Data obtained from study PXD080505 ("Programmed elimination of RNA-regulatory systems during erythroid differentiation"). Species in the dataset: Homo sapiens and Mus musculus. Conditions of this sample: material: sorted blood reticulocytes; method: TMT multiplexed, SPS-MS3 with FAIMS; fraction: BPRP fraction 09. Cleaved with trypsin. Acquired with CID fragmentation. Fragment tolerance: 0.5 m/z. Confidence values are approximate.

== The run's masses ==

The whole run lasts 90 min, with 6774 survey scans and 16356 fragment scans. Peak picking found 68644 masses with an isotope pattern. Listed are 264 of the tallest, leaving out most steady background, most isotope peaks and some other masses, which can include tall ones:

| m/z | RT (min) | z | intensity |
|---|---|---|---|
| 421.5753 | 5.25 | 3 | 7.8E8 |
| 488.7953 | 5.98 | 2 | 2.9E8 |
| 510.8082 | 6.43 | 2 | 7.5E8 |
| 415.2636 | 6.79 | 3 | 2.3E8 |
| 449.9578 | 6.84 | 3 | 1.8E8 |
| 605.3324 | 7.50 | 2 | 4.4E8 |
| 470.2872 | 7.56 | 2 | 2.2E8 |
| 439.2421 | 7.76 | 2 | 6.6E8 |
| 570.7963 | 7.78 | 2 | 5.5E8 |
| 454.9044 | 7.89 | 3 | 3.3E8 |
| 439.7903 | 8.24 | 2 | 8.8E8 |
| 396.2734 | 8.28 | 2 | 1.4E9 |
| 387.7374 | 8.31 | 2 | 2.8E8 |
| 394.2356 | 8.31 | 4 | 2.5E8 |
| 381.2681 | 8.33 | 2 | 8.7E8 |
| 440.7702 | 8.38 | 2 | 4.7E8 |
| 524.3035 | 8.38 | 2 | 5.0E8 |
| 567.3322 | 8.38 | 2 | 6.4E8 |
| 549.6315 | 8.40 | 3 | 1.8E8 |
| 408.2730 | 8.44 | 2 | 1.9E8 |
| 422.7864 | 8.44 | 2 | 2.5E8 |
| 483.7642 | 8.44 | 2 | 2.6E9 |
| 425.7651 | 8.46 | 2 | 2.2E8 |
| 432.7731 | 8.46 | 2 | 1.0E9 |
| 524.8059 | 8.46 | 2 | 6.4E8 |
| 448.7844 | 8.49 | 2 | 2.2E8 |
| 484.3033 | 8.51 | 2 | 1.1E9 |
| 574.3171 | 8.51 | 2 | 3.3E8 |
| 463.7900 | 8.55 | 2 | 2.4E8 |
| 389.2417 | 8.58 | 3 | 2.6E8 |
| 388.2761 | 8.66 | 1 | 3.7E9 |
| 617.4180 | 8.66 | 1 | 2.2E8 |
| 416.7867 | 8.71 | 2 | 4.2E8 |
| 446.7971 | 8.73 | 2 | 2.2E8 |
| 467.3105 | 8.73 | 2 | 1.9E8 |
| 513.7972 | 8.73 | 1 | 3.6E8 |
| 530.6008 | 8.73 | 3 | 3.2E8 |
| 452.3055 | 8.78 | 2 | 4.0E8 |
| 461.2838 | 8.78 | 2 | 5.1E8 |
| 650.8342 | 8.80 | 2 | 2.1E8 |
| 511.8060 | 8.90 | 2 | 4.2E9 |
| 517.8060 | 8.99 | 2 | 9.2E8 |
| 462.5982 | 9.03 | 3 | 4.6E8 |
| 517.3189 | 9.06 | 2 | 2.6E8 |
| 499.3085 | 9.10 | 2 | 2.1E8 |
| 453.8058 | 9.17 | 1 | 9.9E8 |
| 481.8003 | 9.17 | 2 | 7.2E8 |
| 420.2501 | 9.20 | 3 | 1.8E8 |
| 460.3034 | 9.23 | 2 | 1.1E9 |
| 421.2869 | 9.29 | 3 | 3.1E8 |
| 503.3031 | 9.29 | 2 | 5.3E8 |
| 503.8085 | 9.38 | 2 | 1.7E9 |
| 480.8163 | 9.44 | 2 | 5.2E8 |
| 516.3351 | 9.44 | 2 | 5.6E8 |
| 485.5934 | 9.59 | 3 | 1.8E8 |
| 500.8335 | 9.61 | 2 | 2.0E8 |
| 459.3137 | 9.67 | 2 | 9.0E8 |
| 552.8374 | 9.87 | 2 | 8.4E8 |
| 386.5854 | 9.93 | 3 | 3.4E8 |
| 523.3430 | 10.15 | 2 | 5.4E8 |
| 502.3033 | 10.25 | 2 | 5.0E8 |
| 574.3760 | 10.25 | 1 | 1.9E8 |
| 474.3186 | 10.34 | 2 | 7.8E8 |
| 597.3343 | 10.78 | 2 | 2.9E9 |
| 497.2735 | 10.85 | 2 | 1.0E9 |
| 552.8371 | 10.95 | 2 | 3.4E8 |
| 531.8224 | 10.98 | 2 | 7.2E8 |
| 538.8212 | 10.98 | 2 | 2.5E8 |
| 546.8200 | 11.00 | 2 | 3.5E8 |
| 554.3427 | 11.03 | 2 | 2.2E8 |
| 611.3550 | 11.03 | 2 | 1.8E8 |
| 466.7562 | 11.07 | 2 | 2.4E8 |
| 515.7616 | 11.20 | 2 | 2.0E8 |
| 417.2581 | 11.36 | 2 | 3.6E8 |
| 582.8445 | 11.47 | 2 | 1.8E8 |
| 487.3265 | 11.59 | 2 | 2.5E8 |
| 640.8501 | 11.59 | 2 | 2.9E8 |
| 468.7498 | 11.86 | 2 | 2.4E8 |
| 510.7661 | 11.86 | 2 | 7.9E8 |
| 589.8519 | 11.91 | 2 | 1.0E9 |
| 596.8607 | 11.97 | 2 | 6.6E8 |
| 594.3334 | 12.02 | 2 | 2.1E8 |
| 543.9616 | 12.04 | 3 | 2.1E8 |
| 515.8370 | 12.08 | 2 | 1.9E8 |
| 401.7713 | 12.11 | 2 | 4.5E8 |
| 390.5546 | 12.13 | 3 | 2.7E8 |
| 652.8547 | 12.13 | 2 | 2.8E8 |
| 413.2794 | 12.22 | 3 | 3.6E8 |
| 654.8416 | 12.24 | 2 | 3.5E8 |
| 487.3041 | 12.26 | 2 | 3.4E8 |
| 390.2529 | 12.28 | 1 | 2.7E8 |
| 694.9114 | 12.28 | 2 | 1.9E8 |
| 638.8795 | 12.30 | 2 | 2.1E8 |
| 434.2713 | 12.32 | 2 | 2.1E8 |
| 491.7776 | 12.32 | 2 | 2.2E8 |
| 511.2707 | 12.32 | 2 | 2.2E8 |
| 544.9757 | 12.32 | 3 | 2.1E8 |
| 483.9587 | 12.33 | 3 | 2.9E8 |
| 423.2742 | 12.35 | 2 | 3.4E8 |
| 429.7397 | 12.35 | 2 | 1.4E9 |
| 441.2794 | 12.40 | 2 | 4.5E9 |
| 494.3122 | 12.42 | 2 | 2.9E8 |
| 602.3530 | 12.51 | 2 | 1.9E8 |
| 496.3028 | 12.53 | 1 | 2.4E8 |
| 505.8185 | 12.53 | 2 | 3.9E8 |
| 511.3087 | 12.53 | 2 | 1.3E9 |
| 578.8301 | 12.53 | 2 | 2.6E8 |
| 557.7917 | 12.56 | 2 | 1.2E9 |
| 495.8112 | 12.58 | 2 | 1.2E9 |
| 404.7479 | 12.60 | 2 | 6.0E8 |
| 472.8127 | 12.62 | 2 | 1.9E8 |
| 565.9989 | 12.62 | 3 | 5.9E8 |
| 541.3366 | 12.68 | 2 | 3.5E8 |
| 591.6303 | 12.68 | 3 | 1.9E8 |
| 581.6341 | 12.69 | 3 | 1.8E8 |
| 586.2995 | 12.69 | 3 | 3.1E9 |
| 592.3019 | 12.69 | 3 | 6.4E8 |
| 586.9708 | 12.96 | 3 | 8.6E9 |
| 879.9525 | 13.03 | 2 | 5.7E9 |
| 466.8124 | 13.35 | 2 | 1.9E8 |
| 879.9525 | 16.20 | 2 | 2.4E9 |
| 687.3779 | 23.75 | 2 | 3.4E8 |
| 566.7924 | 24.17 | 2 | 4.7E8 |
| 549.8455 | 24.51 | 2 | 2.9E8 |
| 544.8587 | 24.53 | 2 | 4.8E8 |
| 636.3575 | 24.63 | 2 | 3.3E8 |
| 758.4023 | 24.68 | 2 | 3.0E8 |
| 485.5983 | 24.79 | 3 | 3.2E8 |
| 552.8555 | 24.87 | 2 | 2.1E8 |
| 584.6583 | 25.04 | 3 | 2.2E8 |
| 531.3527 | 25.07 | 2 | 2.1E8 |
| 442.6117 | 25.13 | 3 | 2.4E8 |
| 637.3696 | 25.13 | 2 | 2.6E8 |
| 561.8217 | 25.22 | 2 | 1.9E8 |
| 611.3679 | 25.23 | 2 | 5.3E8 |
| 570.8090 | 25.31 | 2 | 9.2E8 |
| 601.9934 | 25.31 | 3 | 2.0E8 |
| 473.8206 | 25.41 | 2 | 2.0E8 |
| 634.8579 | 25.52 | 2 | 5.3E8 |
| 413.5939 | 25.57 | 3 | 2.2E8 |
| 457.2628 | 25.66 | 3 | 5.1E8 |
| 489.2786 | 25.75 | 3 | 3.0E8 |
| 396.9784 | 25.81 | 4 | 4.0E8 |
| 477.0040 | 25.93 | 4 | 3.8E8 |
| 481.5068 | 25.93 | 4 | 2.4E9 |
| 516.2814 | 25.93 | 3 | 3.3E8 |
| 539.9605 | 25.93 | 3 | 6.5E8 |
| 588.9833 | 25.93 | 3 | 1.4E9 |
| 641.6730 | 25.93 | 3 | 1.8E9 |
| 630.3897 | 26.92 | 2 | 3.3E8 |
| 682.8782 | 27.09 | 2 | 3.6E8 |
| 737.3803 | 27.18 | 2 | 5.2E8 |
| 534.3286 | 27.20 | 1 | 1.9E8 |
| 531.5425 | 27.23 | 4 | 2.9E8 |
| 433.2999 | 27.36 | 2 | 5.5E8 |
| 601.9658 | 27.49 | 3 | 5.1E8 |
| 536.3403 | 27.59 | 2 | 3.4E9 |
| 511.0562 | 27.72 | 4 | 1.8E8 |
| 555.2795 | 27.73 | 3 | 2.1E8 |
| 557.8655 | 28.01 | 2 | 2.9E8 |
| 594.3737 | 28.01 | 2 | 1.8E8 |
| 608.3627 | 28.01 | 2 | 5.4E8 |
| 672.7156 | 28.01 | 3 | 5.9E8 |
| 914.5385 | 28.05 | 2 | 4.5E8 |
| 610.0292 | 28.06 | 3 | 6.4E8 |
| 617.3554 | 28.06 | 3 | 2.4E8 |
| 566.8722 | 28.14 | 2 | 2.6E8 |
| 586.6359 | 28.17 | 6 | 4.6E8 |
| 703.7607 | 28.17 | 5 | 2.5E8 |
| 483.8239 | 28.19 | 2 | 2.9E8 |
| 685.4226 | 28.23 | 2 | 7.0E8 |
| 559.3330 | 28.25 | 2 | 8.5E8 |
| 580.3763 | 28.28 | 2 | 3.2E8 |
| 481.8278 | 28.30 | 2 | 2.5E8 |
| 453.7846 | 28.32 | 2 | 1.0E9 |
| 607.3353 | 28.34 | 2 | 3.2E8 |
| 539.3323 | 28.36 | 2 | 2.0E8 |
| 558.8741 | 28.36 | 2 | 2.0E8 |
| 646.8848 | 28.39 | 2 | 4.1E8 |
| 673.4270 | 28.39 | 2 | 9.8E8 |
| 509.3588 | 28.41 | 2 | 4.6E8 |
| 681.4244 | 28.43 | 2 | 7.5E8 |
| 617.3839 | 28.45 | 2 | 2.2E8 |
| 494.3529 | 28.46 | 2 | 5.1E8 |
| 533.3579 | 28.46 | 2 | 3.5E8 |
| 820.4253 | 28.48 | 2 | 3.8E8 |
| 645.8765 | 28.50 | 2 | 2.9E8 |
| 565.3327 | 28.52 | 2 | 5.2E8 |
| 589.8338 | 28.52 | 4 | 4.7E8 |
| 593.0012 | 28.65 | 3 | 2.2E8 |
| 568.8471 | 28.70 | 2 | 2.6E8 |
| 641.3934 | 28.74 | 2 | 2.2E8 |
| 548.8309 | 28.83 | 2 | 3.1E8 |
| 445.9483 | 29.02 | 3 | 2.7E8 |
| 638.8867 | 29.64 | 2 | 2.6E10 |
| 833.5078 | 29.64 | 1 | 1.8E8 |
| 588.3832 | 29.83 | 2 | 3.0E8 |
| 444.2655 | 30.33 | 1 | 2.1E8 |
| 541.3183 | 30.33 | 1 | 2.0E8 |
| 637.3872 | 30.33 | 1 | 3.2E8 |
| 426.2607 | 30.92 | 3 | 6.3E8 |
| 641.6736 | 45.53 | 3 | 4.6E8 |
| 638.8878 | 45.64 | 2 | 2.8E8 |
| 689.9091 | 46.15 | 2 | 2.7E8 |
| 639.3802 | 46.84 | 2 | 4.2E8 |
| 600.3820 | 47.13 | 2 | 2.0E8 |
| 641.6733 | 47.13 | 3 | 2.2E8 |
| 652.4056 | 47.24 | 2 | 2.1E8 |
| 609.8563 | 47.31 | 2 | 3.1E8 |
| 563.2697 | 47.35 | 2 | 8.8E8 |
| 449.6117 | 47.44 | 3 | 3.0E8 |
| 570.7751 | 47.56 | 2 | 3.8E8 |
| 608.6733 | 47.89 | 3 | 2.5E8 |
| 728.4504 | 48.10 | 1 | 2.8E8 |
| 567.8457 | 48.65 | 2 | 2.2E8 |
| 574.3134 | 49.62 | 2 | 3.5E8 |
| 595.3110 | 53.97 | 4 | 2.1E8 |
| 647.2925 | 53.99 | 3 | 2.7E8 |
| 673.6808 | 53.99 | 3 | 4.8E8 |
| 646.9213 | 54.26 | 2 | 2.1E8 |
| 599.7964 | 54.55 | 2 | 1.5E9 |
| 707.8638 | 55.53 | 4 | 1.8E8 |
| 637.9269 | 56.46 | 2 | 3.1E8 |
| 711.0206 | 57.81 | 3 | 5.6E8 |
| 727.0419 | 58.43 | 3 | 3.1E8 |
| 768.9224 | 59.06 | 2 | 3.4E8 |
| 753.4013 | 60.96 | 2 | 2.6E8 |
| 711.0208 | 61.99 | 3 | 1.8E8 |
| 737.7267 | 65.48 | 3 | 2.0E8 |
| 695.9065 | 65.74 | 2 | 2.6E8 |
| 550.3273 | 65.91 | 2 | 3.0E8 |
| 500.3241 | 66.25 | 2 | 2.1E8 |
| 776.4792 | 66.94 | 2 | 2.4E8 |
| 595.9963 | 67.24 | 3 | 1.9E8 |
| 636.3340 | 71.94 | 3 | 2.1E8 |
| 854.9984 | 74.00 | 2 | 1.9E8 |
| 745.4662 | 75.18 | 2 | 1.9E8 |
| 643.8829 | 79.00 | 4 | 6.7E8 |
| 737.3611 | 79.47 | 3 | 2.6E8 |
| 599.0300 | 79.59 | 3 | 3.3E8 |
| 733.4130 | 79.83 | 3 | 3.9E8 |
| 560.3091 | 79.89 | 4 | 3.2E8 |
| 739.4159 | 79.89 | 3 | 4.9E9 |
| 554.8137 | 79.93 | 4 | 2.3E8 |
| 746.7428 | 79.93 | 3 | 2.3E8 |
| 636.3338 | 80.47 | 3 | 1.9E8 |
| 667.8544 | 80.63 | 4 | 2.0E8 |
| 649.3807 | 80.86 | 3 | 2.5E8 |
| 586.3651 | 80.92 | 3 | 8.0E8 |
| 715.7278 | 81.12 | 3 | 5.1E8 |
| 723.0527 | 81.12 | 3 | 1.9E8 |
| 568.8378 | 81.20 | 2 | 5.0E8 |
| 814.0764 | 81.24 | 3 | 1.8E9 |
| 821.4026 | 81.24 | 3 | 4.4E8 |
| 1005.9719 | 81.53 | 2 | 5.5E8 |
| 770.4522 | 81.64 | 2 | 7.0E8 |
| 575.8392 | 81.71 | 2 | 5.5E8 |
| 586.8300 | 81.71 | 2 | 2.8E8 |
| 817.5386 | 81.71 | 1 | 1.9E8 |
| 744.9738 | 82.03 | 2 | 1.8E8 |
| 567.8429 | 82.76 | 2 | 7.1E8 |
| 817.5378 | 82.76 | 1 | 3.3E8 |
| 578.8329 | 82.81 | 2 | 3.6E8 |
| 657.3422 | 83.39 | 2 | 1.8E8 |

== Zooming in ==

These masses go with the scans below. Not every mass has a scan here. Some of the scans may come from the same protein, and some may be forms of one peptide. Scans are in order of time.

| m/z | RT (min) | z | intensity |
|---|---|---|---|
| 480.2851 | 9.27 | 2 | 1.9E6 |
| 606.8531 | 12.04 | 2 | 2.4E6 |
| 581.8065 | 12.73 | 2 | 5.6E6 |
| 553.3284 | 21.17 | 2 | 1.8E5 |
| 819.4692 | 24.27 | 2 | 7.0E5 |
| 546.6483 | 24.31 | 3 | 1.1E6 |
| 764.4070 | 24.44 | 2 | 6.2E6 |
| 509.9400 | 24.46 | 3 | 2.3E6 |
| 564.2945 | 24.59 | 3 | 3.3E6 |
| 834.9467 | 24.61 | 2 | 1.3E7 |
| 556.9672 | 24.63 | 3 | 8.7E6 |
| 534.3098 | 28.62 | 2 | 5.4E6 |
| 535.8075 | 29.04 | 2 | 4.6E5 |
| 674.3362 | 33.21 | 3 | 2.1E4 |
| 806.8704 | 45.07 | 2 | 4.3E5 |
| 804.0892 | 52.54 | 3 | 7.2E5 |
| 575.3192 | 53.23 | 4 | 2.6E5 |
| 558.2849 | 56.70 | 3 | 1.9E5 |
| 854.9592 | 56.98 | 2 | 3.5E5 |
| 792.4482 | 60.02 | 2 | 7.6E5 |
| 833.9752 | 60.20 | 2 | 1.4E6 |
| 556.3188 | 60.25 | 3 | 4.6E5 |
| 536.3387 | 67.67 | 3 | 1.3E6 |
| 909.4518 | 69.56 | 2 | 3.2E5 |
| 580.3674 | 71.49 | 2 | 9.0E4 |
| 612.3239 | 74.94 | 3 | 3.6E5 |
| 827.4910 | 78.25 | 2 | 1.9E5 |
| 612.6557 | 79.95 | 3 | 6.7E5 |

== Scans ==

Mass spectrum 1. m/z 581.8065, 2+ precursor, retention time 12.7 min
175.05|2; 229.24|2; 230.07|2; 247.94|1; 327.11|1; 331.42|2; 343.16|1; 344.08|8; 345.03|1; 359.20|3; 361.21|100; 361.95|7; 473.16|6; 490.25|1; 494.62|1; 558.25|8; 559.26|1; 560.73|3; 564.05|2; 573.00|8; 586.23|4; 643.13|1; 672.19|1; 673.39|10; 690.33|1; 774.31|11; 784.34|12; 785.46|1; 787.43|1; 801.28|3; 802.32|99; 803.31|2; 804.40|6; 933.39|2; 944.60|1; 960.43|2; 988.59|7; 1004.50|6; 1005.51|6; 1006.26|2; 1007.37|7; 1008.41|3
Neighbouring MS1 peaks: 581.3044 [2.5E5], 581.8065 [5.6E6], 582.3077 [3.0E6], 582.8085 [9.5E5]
Rank 1: (tmt)-ENISEWR
Est. probability: 99%
Annotation: 361.21 = y2+, 802.32 = b5+, 784.34 = b5-H2O+, 774.31 = a5+, 673.39 = b4+, 344.08 = y2-NH3+, 558.25 = a3+, 573.00 = p-H2O++, 988.59 = b6+, 804.40 = y6+, 586.23 = b3+, 359.20 = b1+, 175.05 = y1+, 803.31 = b5+ iso1

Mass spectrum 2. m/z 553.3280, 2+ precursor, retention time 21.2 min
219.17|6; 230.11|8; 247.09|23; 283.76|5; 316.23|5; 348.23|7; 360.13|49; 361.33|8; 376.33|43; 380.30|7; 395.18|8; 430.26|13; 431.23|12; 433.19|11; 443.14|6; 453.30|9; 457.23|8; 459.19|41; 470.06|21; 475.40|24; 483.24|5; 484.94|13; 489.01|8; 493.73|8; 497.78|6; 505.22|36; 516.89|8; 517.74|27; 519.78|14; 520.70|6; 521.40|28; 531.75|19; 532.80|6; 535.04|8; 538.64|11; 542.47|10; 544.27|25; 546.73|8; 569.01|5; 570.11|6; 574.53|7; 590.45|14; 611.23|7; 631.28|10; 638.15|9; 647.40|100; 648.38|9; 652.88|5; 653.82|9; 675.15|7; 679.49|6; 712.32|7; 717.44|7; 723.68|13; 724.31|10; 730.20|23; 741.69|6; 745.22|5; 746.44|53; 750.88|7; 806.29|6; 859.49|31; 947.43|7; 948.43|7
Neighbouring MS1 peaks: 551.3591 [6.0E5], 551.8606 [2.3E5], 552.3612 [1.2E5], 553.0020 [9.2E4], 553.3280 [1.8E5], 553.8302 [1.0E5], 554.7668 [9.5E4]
Rank 1: M(ox)VLVGDVK(tmt)
Est. probability: 99%
Annotation: 647.40 = y4+, 746.44 = y5+, 360.13 = b3+, 376.33 = y1+, 459.19 = b4+, 859.49 = y6+, 544.27 = p-H2O++, 475.40 = y2+, 247.09 = b2+, 590.45 = y3+, 430.26 = y6++, 631.28 = b6+, 648.38 = y4+ iso1, 361.33 = b3+ iso1, 457.23 = y2-H2O+, 712.32 = b7-H2O+, 219.17 = a2+

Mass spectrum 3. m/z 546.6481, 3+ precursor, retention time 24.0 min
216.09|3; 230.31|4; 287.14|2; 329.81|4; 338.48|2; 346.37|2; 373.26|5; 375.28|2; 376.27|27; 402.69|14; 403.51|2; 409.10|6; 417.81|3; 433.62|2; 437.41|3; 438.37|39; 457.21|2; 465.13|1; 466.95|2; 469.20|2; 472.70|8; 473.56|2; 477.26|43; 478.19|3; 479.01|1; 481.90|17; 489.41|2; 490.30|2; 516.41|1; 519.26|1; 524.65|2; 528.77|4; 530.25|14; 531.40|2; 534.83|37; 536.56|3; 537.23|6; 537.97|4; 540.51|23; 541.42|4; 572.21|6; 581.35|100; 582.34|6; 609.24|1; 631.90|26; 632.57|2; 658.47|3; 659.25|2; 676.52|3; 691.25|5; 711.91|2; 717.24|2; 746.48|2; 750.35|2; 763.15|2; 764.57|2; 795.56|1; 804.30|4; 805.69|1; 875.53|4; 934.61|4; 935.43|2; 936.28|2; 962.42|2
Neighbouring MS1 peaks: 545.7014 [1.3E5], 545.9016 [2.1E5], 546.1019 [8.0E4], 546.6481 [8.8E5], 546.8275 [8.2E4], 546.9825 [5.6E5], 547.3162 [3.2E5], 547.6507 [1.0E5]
Rank 1: (tmt)-SVM(ox)GALASQATK(tmt)
Est. probability: 99%
Annotation: 581.35 = b10++, 477.26 = y2+, 438.37 = b7++, 376.27 = y1+, 631.90 = b11++, 540.51 = p-H2O+++, 481.90 = b8++, 530.25 = y3-H2O+, 402.69 = b6++, 691.25 = b5+, 804.30 = b6+, 875.53 = b7+, 478.19 = y2+ iso1, 417.81 = y6++, 676.52 = y4+, 962.42 = b8+, 531.40 = y3-H2O+ iso1

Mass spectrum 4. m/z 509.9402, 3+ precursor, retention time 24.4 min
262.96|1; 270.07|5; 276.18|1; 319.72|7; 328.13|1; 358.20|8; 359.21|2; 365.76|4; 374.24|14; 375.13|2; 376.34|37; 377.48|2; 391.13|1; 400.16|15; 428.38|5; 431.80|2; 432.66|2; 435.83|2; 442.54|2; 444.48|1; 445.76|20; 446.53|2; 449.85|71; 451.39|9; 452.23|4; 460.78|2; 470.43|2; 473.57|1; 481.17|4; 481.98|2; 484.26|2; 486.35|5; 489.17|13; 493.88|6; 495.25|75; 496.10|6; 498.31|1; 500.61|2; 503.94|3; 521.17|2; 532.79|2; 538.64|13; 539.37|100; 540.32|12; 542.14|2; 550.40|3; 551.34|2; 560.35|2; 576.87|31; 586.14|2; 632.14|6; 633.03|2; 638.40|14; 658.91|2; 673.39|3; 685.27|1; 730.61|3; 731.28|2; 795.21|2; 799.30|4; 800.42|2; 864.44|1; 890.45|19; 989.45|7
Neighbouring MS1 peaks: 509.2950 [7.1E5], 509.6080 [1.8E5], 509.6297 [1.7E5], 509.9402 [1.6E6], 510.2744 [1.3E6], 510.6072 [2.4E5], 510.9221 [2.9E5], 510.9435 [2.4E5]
Rank 1: (tmt)-QPSMGC(cam)VYK(tmt)
Est. probability: 99%
Annotation: 539.37 = y2+, 495.25 = b7++, 376.34 = y1+, 576.87 = b8++, 445.76 = b6++, 890.45 = b6+, 400.16 = y4++, 638.40 = y3+, 540.32 = y2+ iso1, 358.20 = b1+, 989.45 = b7+, 319.72 = y3++, 493.88 = y6++, 428.38 = y5++, 486.35 = b7-H2O++, 365.76 = b5++, 673.39 = b4+, 377.48 = y1+ iso1, 359.21 = b1+ iso1

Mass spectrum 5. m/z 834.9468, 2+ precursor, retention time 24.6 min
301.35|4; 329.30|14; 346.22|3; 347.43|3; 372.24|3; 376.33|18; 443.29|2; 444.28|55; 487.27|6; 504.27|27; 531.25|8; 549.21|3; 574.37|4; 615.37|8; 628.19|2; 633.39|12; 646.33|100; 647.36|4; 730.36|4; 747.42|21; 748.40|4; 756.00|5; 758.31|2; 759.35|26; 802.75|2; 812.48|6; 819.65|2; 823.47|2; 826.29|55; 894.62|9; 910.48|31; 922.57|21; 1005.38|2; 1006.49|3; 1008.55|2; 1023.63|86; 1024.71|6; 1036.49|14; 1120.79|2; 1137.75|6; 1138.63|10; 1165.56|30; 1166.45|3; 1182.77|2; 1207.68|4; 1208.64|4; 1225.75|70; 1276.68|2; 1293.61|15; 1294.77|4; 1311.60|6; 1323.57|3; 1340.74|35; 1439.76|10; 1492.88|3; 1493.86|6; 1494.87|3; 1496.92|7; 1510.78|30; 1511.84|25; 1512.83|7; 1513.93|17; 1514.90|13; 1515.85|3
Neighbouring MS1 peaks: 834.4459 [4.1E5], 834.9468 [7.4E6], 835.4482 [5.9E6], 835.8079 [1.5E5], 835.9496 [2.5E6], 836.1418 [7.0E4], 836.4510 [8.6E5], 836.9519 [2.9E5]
Rank 1: (tmt)-VDSDLYNEQK(tmt)
Est. probability: 99%
Annotation: 646.33 = b4+, 1023.63 = y6+, 1225.75 = y8+, 444.28 = b2+, 826.29 = p-H2O++, 1340.74 = y9+, 910.48 = y5+, 1165.56 = b8+, 504.27 = y2+, 759.35 = b5+, 922.57 = b6+, 747.42 = y4+, 376.33 = y1+, 1293.61 = b9+, 1036.49 = b7+, 329.30 = b1+, 633.39 = y3+, 1138.63 = y7+, 531.25 = b3+, 615.37 = y3-H2O+, 487.27 = y2-NH3+, 1024.71 = y6+ iso1, 1294.77 = b9+ iso1, 1208.64 = y8-NH3+, 647.36 = b4+ iso1, 730.36 = y4-NH3+, 748.40 = y4+ iso1, 301.35 = a1+, 1207.68 = y8-H2O+, 1166.45 = b8+ iso1, 1323.57 = y9-NH3+, 1006.49 = y6-NH3+, 1276.68 = b9-NH3+, 1008.55 = a7+

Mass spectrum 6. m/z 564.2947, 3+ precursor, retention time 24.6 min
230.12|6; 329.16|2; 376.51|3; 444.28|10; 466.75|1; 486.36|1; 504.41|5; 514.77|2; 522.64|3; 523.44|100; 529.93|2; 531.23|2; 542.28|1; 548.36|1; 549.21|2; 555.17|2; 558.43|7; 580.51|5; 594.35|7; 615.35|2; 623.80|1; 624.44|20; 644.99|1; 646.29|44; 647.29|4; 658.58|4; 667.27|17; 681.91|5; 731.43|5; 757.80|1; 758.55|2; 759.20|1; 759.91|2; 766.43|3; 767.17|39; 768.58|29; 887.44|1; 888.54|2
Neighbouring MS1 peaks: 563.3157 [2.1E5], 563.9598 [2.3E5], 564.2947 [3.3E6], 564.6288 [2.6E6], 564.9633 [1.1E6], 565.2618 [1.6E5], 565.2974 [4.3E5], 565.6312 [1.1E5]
Compared with scan 5, the neutral mass is about 21.98 Da heavier. Recurring here: that scan's b2+, b3+, b4+ and y2+.
Rank 1: (tmt)-VDSDLYNEQK(tmt), carrying a sodium ion in place of a proton (+21.982 Da) at an undetermined site
Est. probability: 90%
Annotation: 523.44 = y6++, 646.29 = b4+, 624.44 = y8++, 444.28 = b2+, 594.35 = b8++, 558.43 = p-H2O+++, 681.91 = y9++, 504.41 = y2+, 647.29 = b4+ iso1, 658.58 = b9++, 531.23 = b3+

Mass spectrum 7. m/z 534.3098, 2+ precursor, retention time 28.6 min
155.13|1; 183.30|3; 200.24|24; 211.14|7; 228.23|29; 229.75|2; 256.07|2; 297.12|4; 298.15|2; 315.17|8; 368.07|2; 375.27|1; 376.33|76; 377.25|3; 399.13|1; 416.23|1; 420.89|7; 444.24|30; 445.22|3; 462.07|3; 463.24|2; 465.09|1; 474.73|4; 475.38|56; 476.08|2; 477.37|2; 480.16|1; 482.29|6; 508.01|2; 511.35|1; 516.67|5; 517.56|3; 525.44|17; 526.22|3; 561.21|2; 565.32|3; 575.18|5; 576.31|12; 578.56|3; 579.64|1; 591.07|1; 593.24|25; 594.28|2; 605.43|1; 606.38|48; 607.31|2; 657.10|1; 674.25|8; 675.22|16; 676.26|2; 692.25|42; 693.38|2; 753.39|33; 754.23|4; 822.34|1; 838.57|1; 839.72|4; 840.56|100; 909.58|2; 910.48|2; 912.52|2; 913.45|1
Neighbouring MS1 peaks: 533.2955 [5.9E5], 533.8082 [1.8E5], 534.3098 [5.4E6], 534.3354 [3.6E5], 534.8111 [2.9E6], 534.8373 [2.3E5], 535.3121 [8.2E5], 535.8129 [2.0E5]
Rank 1: NISFMVK(tmt)
Est. probability: 99%
Annotation: 840.56 = y5+, 376.33 = y1+, 475.38 = y2+, 606.38 = y3+, 692.25 = b6+, 753.39 = y4+, 444.24 = b4-H2O+, 228.23 = b2+, 593.24 = b5+, 200.24 = a2+, 525.44 = p-H2O++, 675.22 = b6-NH3+, 576.31 = b5-NH3+, 674.25 = b6-H2O+, 315.17 = b3+, 420.89 = y5++, 211.14 = b2-NH3+, 575.18 = b5-H2O+, 297.12 = b3-H2O+, 754.23 = y4+ iso1, 565.32 = a5+, 693.38 = b6+ iso1, 676.26 = b6-NH3+ iso1, 607.31 = y3+ iso1, 594.28 = b5+ iso1

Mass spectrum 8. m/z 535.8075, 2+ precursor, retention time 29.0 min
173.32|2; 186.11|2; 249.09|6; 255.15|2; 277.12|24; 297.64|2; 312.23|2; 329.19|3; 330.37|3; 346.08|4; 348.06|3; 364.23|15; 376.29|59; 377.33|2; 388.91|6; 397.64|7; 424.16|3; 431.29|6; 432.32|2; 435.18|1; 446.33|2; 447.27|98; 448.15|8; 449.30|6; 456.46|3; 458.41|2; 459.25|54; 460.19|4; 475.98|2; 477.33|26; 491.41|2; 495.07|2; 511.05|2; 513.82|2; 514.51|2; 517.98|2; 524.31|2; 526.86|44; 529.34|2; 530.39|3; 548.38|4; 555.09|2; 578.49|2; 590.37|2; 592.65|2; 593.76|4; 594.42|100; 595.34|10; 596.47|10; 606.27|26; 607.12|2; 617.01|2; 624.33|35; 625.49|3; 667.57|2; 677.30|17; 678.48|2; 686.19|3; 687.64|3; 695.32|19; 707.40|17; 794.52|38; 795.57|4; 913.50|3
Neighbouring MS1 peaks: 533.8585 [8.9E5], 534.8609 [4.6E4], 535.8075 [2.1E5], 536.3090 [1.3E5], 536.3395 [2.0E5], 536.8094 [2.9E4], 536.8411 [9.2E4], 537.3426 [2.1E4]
Rank 1: FESLFAK(tmt)
Est. probability: 99%
Annotation: 594.42 = y3+, 447.27 = y2+, 376.29 = y1+, 459.25 = b4-H2O+, 526.86 = p-H2O++, 794.52 = y5+, 624.33 = b5+, 606.27 = b5-H2O+, 477.33 = b4+, 277.12 = b2+, 695.32 = b6+, 677.30 = b6-H2O+, 707.40 = y4+, 364.23 = b3+, 595.34 = y3+ iso1, 448.15 = y2+ iso1, 249.09 = a2+, 795.57 = y5+ iso1, 346.08 = b3-H2O+, 460.19 = b4-H2O+ iso1, 625.49 = b5+ iso1, 377.33 = y1+ iso1, 607.12 = b5-H2O+ iso1, 678.48 = b6-H2O+ iso1

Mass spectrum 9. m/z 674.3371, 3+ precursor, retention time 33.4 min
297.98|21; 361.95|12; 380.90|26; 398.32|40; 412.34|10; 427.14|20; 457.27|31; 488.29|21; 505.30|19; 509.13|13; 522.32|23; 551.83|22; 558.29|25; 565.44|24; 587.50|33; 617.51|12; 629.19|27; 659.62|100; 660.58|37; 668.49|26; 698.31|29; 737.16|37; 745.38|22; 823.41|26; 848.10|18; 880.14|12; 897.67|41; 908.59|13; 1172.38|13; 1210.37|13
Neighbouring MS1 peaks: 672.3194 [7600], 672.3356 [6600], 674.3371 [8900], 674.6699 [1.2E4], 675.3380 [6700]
Rank 1: unassigned

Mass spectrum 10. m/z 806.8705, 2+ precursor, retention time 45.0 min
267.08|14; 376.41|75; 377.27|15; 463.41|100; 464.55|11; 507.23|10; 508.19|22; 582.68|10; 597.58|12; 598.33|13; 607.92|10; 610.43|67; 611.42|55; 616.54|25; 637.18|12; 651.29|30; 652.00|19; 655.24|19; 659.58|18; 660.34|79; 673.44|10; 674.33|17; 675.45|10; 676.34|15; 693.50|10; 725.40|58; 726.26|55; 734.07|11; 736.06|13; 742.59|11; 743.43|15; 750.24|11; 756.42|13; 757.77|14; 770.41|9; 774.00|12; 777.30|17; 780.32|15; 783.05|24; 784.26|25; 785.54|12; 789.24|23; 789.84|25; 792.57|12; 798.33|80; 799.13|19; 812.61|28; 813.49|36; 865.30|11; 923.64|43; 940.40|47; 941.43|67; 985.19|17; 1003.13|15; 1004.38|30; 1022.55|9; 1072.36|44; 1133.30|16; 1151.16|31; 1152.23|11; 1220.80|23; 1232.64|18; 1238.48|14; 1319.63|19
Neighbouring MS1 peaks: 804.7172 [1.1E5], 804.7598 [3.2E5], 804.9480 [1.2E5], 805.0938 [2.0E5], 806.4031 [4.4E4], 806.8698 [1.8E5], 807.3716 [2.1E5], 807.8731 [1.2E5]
Rank 1: FFSC(cam)MQSDFSK(tmt)
Est. probability: 99%
Annotation: 463.41 = y2+, 798.33 = p-H2O++, 376.41 = y1+, 610.43 = y3+, 725.40 = y4+, 940.40 = y6+, 812.61 = y5+, 616.54 = y8++, 784.26 = b6-NH3+, 655.24 = b5-H2O+, 377.27 = y1+ iso1, 267.08 = a2+, 464.55 = y2+ iso1, 673.44 = b5+

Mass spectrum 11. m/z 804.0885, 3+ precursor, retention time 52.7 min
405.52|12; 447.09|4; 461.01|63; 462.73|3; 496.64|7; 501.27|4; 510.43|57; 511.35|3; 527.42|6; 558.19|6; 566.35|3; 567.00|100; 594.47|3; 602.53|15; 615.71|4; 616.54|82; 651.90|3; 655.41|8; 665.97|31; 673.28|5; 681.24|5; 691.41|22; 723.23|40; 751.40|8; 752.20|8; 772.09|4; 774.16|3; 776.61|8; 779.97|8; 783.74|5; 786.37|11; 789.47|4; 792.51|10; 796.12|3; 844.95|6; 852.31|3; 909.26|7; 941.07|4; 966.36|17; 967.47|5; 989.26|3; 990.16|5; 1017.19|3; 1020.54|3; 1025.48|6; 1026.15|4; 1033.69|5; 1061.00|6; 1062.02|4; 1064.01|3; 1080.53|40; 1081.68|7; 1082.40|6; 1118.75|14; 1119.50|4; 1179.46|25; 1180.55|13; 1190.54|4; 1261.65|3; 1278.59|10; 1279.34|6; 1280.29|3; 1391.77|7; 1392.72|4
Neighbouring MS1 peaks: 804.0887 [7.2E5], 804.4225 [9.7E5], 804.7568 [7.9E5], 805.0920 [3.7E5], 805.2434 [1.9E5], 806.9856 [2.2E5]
Rank 1: (tmt)-IAIQHQVLVVNGGEC(cam)MAADR
Est. probability: 99%
Annotation: 567.00 = b8++, 616.54 = b9++, 461.01 = b6++, 510.43 = b7++, 723.23 = y6+, 1080.53 = y10+, 665.97 = b10++, 1179.46 = y11+, 966.36 = y9+, 1118.75 = b19++, 1180.55 = y11+ iso1, 792.51 = b5+, 1278.59 = y12+, 751.40 = b12++, 655.41 = b4+, 779.97 = b13++, 909.26 = y8+, 1391.77 = y13+, 1081.68 = y10+ iso1, 1061.00 = b18++, 527.42 = b3+, 967.47 = y9+ iso1, 1392.72 = y13+ iso1, 852.31 = y7+

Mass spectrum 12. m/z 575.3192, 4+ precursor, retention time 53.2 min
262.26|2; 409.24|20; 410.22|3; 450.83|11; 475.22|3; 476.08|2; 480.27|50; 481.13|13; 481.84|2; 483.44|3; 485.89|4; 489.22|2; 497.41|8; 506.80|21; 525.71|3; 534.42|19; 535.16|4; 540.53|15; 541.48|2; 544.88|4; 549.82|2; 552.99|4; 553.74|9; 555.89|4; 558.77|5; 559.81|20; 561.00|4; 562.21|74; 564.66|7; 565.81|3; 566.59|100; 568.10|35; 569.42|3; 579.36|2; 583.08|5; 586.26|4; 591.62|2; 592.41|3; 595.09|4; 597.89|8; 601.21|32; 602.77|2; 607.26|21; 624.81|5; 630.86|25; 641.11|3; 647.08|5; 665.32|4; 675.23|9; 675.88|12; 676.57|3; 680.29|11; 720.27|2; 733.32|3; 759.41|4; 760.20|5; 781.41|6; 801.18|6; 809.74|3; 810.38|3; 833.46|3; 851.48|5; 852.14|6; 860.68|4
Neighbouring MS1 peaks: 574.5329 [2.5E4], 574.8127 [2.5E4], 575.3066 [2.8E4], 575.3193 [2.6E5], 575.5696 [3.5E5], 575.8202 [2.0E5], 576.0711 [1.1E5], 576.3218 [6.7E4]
Rank 1: (tmt)-LLYTLHGHQGPATTVAFSR
Est. probability: 99%
Annotation: 480.27 = y4+, 568.10 = y11++, 630.86 = b16+++, 506.80 = b12+++, 607.26 = b15+++, 409.24 = y3+, 540.53 = b13+++, 481.13 = y4+ iso1, 675.88 = b10++, 450.83 = b10+++, 680.29 = y6+, 781.41 = y7+, 759.41 = b12++, 475.22 = y9++, 410.22 = y3+ iso1, 733.32 = y14++, 833.46 = b5+, 579.36 = y5+

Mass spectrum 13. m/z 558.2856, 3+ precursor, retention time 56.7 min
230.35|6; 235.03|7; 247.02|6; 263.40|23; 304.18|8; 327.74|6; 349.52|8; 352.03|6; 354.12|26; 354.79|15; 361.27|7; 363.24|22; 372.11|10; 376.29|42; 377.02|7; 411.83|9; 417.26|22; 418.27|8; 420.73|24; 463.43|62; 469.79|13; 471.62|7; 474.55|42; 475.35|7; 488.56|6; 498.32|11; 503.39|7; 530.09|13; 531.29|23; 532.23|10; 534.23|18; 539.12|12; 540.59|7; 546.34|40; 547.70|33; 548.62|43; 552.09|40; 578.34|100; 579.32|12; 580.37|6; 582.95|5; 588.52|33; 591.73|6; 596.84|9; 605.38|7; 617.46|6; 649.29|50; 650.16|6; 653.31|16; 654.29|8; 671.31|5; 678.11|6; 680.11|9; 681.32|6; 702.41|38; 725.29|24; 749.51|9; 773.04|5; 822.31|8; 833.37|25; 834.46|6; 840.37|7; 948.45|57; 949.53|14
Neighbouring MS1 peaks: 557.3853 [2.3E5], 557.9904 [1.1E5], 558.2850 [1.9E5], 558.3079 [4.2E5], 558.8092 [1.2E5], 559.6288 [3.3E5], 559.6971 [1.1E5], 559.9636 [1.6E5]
Rank 1: (tmt)-MGLGGGMDFDSK(tmt)
Est. probability: 99%
Annotation: 578.34 = y3+, 463.43 = y2+, 948.45 = b8+, 649.29 = b11++, 548.62 = b9++, 376.29 = y1+, 474.55 = b8++, 702.41 = b6+, 833.37 = b7+, 725.29 = y4+, 420.73 = y5++, 531.29 = b3+, 417.26 = b7++, 363.24 = y4++, 534.23 = y8-H2O++, 949.53 = b8+ iso1, 579.32 = y3+ iso1, 532.23 = b3+ iso1, 596.84 = b10-H2O++, 503.39 = a3+, 361.27 = b1+, 840.37 = y5+, 834.46 = b7+ iso1

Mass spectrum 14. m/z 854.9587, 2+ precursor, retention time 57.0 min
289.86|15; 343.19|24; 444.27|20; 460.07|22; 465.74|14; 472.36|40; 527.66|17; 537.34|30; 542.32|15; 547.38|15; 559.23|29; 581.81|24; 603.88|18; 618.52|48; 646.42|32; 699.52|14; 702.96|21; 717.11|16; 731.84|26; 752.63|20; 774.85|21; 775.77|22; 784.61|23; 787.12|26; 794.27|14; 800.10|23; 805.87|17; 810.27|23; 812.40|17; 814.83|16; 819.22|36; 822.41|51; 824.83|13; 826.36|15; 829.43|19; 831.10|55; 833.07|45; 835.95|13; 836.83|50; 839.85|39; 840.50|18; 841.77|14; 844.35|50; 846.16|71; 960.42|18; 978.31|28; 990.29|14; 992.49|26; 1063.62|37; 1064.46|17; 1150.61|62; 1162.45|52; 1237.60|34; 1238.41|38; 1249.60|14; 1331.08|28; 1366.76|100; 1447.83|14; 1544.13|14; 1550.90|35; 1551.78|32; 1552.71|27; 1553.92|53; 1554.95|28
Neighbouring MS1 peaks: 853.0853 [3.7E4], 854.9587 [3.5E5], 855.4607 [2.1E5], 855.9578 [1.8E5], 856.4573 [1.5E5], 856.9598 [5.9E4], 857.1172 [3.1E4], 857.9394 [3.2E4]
Rank 1: (tmt)-IESSAC(cam)TLASVVSR
Est. probability: 99%
Annotation: 1366.76 = y13+, 846.16 = p-H2O++, 1150.61 = y11+, 1162.45 = b9+, 618.52 = y6+, 472.36 = b2+, 1063.62 = y10+, 1237.60 = y12+, 646.42 = b4+, 559.23 = b3+, 992.49 = y9+, 343.19 = b1+ or y3-H2O+, 444.27 = a2+, 960.42 = b7-H2O+, 1064.46 = y10+ iso1, 547.38 = y5+, 699.52 = b5-H2O+, 1447.83 = b12+, 1249.60 = b10+

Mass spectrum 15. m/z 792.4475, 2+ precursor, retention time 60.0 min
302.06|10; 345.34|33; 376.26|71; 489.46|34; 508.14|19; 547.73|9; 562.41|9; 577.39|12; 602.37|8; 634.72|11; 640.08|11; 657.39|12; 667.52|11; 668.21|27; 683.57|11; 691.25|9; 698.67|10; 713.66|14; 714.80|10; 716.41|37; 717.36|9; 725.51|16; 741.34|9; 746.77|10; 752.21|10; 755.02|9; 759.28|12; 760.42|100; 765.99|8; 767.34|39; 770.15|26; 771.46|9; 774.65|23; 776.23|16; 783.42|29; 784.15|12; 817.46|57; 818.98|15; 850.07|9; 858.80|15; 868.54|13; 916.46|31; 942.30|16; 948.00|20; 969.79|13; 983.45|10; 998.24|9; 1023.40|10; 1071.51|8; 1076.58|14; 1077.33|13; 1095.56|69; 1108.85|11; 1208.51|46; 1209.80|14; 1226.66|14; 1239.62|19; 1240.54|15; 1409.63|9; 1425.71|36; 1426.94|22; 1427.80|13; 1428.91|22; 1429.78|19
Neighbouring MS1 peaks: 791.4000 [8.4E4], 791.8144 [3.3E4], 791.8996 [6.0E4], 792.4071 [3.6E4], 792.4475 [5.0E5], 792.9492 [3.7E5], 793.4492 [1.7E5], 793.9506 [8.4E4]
Rank 1: (tmt)-DYC(cam)VTNLIK(tmt)
Est. probability: 99%
Annotation: 376.26 = y1+, 1095.56 = b7+, 817.46 = y5+, 1208.51 = b8+, 767.34 = b4+, 716.41 = y4+, 489.46 = y2+, 345.34 = b1+, 916.46 = y6+, 783.42 = p-H2O++, 668.21 = b3+, 1239.62 = y8+, 508.14 = b2+, 1240.54 = y8+ iso1, 1076.58 = y7+, 640.08 = a3+, 717.36 = y4+ iso1, 602.37 = y3+

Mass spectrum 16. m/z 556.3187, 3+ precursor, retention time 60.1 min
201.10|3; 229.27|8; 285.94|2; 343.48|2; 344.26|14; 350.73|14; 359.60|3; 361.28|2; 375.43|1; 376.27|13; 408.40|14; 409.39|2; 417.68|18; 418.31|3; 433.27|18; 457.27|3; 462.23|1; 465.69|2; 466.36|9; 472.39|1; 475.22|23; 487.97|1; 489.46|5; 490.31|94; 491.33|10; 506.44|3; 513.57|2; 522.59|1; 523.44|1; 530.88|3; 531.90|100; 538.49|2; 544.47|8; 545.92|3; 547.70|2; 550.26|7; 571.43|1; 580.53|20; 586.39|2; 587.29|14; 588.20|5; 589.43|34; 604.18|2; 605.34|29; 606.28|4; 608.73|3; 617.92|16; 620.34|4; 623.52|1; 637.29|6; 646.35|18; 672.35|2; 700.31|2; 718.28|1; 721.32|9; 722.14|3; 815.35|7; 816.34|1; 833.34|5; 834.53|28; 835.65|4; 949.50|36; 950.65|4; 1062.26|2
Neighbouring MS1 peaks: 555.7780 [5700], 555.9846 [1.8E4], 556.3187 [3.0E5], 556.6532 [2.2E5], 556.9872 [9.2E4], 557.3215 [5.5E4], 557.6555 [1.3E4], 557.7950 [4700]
Rank 1: (tmt)-TGSENDFVVLK(tmt)
Est. probability: 99%
Annotation: 490.31 = b7++, 949.50 = y6+, 589.43 = b9++, 834.53 = y5+, 475.22 = b3+ or y6++, 417.68 = y5++ or b6++, 646.35 = b10++, 344.26 = y4++, 350.73 = b5-H2O++, 408.40 = b6-H2O++, 376.27 = y1+, 466.36 = y6-H2O++, 815.35 = b6-H2O+, 637.29 = b10-H2O++, 833.34 = b6+, 489.46 = y2+, 835.65 = y5+ iso1, 950.65 = y6+ iso1, 359.60 = b5++, 457.27 = b3-H2O+, 586.39 = b4-H2O+, 816.34 = b6-H2O+ iso1, 718.28 = b5+

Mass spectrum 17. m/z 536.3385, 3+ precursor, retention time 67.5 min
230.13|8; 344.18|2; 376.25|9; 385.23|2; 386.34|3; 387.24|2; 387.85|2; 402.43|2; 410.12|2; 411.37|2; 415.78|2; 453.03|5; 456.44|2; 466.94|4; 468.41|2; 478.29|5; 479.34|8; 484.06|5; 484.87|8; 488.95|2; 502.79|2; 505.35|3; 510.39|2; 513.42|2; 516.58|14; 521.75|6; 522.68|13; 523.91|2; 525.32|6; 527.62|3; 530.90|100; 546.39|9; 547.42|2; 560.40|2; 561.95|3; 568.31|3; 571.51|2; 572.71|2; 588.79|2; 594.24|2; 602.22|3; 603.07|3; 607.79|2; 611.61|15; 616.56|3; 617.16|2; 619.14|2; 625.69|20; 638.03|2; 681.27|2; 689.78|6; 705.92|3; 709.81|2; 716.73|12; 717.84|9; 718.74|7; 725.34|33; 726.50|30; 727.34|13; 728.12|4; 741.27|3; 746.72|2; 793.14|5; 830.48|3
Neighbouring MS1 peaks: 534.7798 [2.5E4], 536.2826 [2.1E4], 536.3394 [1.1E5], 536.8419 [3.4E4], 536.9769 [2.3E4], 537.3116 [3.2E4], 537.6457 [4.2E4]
Rank 1: (tmt)-RVLQALEGLK(tmt) and a sodium ion in place of a proton (+21.982 Da), position not fixed by the fragments
Est. probability: 90%
Annotation: 611.61 = y9++, 522.68 = b7-H2O++ or b7-NH3++, 546.39 = y3+, 376.25 = y1+, 505.35 = y7++, 561.95 = y8++, 616.56 = b9++, 386.34 = b1+, 547.42 = y3+ iso1

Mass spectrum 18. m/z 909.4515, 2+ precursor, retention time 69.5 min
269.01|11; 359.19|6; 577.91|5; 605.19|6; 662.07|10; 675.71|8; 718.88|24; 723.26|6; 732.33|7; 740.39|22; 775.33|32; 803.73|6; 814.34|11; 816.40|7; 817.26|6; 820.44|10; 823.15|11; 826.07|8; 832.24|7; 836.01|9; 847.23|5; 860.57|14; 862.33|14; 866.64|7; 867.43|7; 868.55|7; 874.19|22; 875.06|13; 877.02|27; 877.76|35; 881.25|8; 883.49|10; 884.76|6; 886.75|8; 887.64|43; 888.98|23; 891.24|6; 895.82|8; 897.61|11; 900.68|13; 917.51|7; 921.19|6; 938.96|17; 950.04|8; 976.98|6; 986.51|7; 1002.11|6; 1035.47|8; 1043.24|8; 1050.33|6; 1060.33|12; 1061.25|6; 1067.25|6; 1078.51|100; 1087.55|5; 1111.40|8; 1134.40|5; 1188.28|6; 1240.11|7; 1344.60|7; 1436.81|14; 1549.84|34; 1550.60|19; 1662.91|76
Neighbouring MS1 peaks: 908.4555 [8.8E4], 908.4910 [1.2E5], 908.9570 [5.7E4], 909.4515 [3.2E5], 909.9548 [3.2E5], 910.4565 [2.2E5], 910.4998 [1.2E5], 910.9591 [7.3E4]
Rank 1: (tmt)-DEMGLSSEPNFILH
Est. probability: 99%
Annotation: 1078.51 = b8+, 1662.91 = b13+, 1549.84 = b12+, 775.33 = b5+, 740.39 = y6+, 862.33 = b6+, 1436.81 = b11+, 900.68 = p-H2O++, 1060.33 = b8-H2O+, 269.01 = y2+, 662.07 = b4+, 1344.60 = y12+, 605.19 = b3+, 723.26 = y6-NH3+, 1061.25 = b8-H2O+ iso1

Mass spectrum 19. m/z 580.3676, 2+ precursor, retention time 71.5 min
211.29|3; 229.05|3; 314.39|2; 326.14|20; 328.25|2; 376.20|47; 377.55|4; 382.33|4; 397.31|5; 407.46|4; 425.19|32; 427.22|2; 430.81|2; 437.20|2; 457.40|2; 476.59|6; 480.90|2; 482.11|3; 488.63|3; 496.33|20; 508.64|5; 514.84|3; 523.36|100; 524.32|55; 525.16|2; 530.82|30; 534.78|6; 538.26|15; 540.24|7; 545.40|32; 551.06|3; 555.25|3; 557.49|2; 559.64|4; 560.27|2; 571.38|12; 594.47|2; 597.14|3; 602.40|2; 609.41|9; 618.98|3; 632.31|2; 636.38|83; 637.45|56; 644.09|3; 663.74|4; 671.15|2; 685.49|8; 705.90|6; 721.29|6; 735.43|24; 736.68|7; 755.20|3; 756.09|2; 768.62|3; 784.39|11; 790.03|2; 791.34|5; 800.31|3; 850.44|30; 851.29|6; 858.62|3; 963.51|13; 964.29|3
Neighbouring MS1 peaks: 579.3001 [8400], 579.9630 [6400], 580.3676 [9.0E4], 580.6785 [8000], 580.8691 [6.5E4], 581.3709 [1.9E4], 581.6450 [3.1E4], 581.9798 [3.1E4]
Rank 1: VPLDVIFK(tmt)
Est. probability: 99%
Annotation: 523.36 = y2+, 636.38 = y3+, 376.20 = y1+, 425.19 = b4+, 850.44 = y5+, 530.82 = y7++, 735.43 = y4+, 496.33 = a5+, 963.51 = y6+, 571.38 = p-H2O++, 784.39 = b7+, 609.41 = a6+, 851.29 = y5+ iso1

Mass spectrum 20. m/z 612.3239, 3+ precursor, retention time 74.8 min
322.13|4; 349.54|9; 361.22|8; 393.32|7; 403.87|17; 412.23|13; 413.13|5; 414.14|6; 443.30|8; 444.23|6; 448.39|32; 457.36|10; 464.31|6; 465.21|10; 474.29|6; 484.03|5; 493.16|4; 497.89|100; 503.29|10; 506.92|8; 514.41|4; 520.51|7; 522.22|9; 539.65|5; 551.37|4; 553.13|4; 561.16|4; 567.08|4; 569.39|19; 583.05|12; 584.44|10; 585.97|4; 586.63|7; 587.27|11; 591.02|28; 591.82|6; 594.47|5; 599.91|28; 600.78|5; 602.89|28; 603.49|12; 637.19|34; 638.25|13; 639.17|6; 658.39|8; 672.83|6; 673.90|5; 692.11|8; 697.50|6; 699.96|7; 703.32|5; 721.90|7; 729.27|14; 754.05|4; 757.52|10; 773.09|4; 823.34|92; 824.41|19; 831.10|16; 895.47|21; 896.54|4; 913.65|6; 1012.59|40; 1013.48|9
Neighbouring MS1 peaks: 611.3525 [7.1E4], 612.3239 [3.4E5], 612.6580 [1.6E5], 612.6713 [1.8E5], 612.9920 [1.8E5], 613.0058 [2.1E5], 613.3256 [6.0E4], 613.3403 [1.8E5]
Rank 1: (tmt)-LLIQESVWDEAM(ox)R
Est. probability: 99%
Annotation: 497.89 = b7-H2O++, 823.34 = y6+, 1012.59 = b7+, 637.19 = y5+, 448.39 = b6-H2O++, 599.91 = b8++, 591.02 = b8-H2O++, 895.47 = b6-H2O+, 824.41 = y6+ iso1, 569.39 = b3+, 831.10 = b12++, 412.23 = y6++, 638.25 = y5+ iso1, 457.36 = b6++, 757.52 = b11++, 1013.48 = b7+ iso1, 522.22 = y4+, 506.92 = b7++, 721.90 = b10++, 393.32 = y3+, 697.50 = b4+, 913.65 = b6+, 551.37 = b3-H2O+, 322.13 = y2+

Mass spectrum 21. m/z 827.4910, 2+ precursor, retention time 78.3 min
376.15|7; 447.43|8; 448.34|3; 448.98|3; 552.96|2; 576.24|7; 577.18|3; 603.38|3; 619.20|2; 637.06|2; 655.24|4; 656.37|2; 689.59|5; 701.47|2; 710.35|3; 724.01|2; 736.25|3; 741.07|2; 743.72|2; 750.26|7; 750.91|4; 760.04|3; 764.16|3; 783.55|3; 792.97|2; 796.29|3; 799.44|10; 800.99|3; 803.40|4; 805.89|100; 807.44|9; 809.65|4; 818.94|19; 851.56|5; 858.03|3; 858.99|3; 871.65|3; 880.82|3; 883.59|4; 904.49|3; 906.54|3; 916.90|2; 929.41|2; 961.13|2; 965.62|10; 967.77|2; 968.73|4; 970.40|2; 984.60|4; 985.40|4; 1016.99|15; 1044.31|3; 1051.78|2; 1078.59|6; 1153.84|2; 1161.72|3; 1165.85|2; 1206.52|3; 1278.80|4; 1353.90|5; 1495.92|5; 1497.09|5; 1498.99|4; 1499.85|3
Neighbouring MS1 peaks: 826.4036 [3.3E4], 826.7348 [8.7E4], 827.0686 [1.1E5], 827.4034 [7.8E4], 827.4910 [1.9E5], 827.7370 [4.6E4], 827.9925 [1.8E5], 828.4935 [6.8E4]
Rank 1: (tmt)-AFQINTFNLK(tmt)
Est. probability: 99%
Annotation: 965.62 = y6+, 576.24 = b3+, 376.15 = y1+, 1078.59 = y7+, 1353.90 = y9+, 851.56 = y5+, 689.59 = b4+, 803.40 = b5+, 1278.80 = b9+, 603.38 = y3+, 577.18 = b3+ iso1, 904.49 = b6+, 1165.85 = b8+

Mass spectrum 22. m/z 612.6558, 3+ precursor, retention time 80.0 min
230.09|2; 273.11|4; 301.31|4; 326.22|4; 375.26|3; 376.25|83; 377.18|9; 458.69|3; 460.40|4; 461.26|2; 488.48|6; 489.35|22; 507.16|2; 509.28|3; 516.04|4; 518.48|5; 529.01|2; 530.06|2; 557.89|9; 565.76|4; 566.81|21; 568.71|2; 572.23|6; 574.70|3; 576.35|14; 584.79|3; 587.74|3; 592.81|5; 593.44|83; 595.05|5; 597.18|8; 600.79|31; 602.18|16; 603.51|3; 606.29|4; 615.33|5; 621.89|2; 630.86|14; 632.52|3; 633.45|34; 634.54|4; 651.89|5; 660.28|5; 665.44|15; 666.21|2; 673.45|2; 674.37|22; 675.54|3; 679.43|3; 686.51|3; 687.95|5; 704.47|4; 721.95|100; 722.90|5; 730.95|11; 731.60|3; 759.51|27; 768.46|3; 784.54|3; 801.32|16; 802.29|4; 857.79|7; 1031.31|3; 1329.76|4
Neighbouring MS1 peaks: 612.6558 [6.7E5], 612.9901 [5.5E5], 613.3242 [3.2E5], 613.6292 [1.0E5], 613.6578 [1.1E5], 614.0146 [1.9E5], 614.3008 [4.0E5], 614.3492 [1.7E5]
Rank 1: NWC(cam)NLITETAGSLK(tmt)
Est. probability: 99%
Annotation: 721.95 = b13-H2O++, 593.44 = b10-H2O++, 376.25 = y1+, 633.45 = y4+, 759.51 = y12-H2O++, 489.35 = y2+, 674.37 = b12++, 566.81 = b9++, 801.32 = b6+, 602.18 = b10++, 665.44 = b12-H2O++, 630.86 = b11++, 576.35 = y3+, 730.95 = b13++, 557.89 = b9-H2O++, 377.18 = y1+ iso1, 518.48 = y8++, 660.28 = a5+, 615.33 = y4-H2O+, 802.29 = b6+ iso1, 634.54 = y4+ iso1, 273.11 = a2+, 704.47 = y5+, 509.28 = y8-H2O++, 768.46 = y12++, 1031.31 = b8+, 686.51 = y5-H2O+, 507.16 = b8-H2O++

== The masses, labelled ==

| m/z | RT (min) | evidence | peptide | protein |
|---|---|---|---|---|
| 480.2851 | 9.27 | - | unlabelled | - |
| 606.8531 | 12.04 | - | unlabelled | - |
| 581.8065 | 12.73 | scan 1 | (tmt)-ENISEWR | Prps1 |
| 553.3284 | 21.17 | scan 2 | M(ox)VLVGDVK(tmt) | Prps1 (or a close relative) |
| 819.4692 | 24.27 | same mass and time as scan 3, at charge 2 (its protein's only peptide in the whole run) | (tmt)-SVM(ox)GALASQATK(tmt) | Psmd4 (rests on one peptide) |
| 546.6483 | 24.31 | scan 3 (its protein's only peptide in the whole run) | (tmt)-SVM(ox)GALASQATK(tmt) | Psmd4 (rests on one peptide) |
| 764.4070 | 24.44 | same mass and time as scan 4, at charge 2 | (tmt)-QPSMGC(cam)VYK(tmt) | Naprt |
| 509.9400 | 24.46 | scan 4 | (tmt)-QPSMGC(cam)VYK(tmt) | Naprt |
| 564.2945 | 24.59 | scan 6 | (tmt)-VDSDLYNEQK(tmt) plus a sodium ion in place of a proton (+21.982 Da), site not determined | Ifi47 |
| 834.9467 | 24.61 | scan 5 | (tmt)-VDSDLYNEQK(tmt) | Ifi47 |
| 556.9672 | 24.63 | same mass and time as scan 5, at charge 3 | (tmt)-VDSDLYNEQK(tmt) | Ifi47 |
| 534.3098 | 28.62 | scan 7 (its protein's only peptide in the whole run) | NISFMVK(tmt) | Adam10 (rests on one peptide) |
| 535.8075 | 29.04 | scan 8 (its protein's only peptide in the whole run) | FESLFAK(tmt) | Abca3 (rests on one peptide) |
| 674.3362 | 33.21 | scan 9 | unlabelled | - |
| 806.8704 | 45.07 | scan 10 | FFSC(cam)MQSDFSK(tmt) | Sirt2 |
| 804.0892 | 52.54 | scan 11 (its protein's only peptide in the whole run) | (tmt)-IAIQHQVLVVNGGEC(cam)MAADR | Rb1cc1 (rests on one peptide) |
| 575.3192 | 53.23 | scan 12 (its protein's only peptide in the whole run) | (tmt)-LLYTLHGHQGPATTVAFSR | Poc1a (rests on one peptide) |
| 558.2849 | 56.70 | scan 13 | (tmt)-MGLGGGMDFDSK(tmt) | Sirt2 |
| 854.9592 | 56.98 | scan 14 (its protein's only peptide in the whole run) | (tmt)-IESSAC(cam)TLASVVSR | Trim65 (rests on one peptide) |
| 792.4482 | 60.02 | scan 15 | (tmt)-DYC(cam)VTNLIK(tmt) | Ifi47 |
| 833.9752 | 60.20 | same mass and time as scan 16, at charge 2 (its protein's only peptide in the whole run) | (tmt)-TGSENDFVVLK(tmt) | KRT77 of Homo sapiens (or a close relative), a contaminant (rests on one peptide) |
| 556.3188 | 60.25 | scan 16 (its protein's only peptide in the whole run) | (tmt)-TGSENDFVVLK(tmt) | KRT77 of Homo sapiens (or a close relative), a contaminant (rests on one peptide) |
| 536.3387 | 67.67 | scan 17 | (tmt)-RVLQALEGLK(tmt), carrying a sodium ion in place of a proton (+21.982 Da) at an undetermined site | Rps19 |
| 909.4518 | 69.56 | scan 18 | (tmt)-DEMGLSSEPNFILH | Map4k5 |
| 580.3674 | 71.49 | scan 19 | VPLDVIFK(tmt) | Lamp2 |
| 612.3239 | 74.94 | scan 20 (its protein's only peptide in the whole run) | (tmt)-LLIQESVWDEAM(ox)R | Aldh16a1 (rests on one peptide) |
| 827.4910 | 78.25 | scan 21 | (tmt)-AFQINTFNLK(tmt) | Lamp2 |
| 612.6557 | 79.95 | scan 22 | NWC(cam)NLITETAGSLK(tmt) | Arhgef1 |

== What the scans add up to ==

- Scans 1 and 2: 2 peptides of Ribose-phosphate pyrophosphokinase 1 (Prps1, Q9D7G0). These scans cover residues 157-163 and 205-212 of its 318 residues. 1 of the peptides could also come from a close relative.
- Scans 5, 6 and 15: 2 peptides of Interferon gamma inducible protein 47 (Ifi47, Q99M59). These scans cover residues 190-199 and 216-224 of its 420 residues.
- Scans 10 and 13: 2 peptides of NAD-dependent protein deacetylase sirtuin-2 (Sirt2, Q8VDQ8). These scans cover residues 243-253 and 301-312 of its 389 residues.
- Scans 19 and 21: 2 peptides of Lysosome-associated membrane glycoprotein 2 (Lamp2, P17047). These scans cover residues 141-148 and 347-356 of its 415 residues.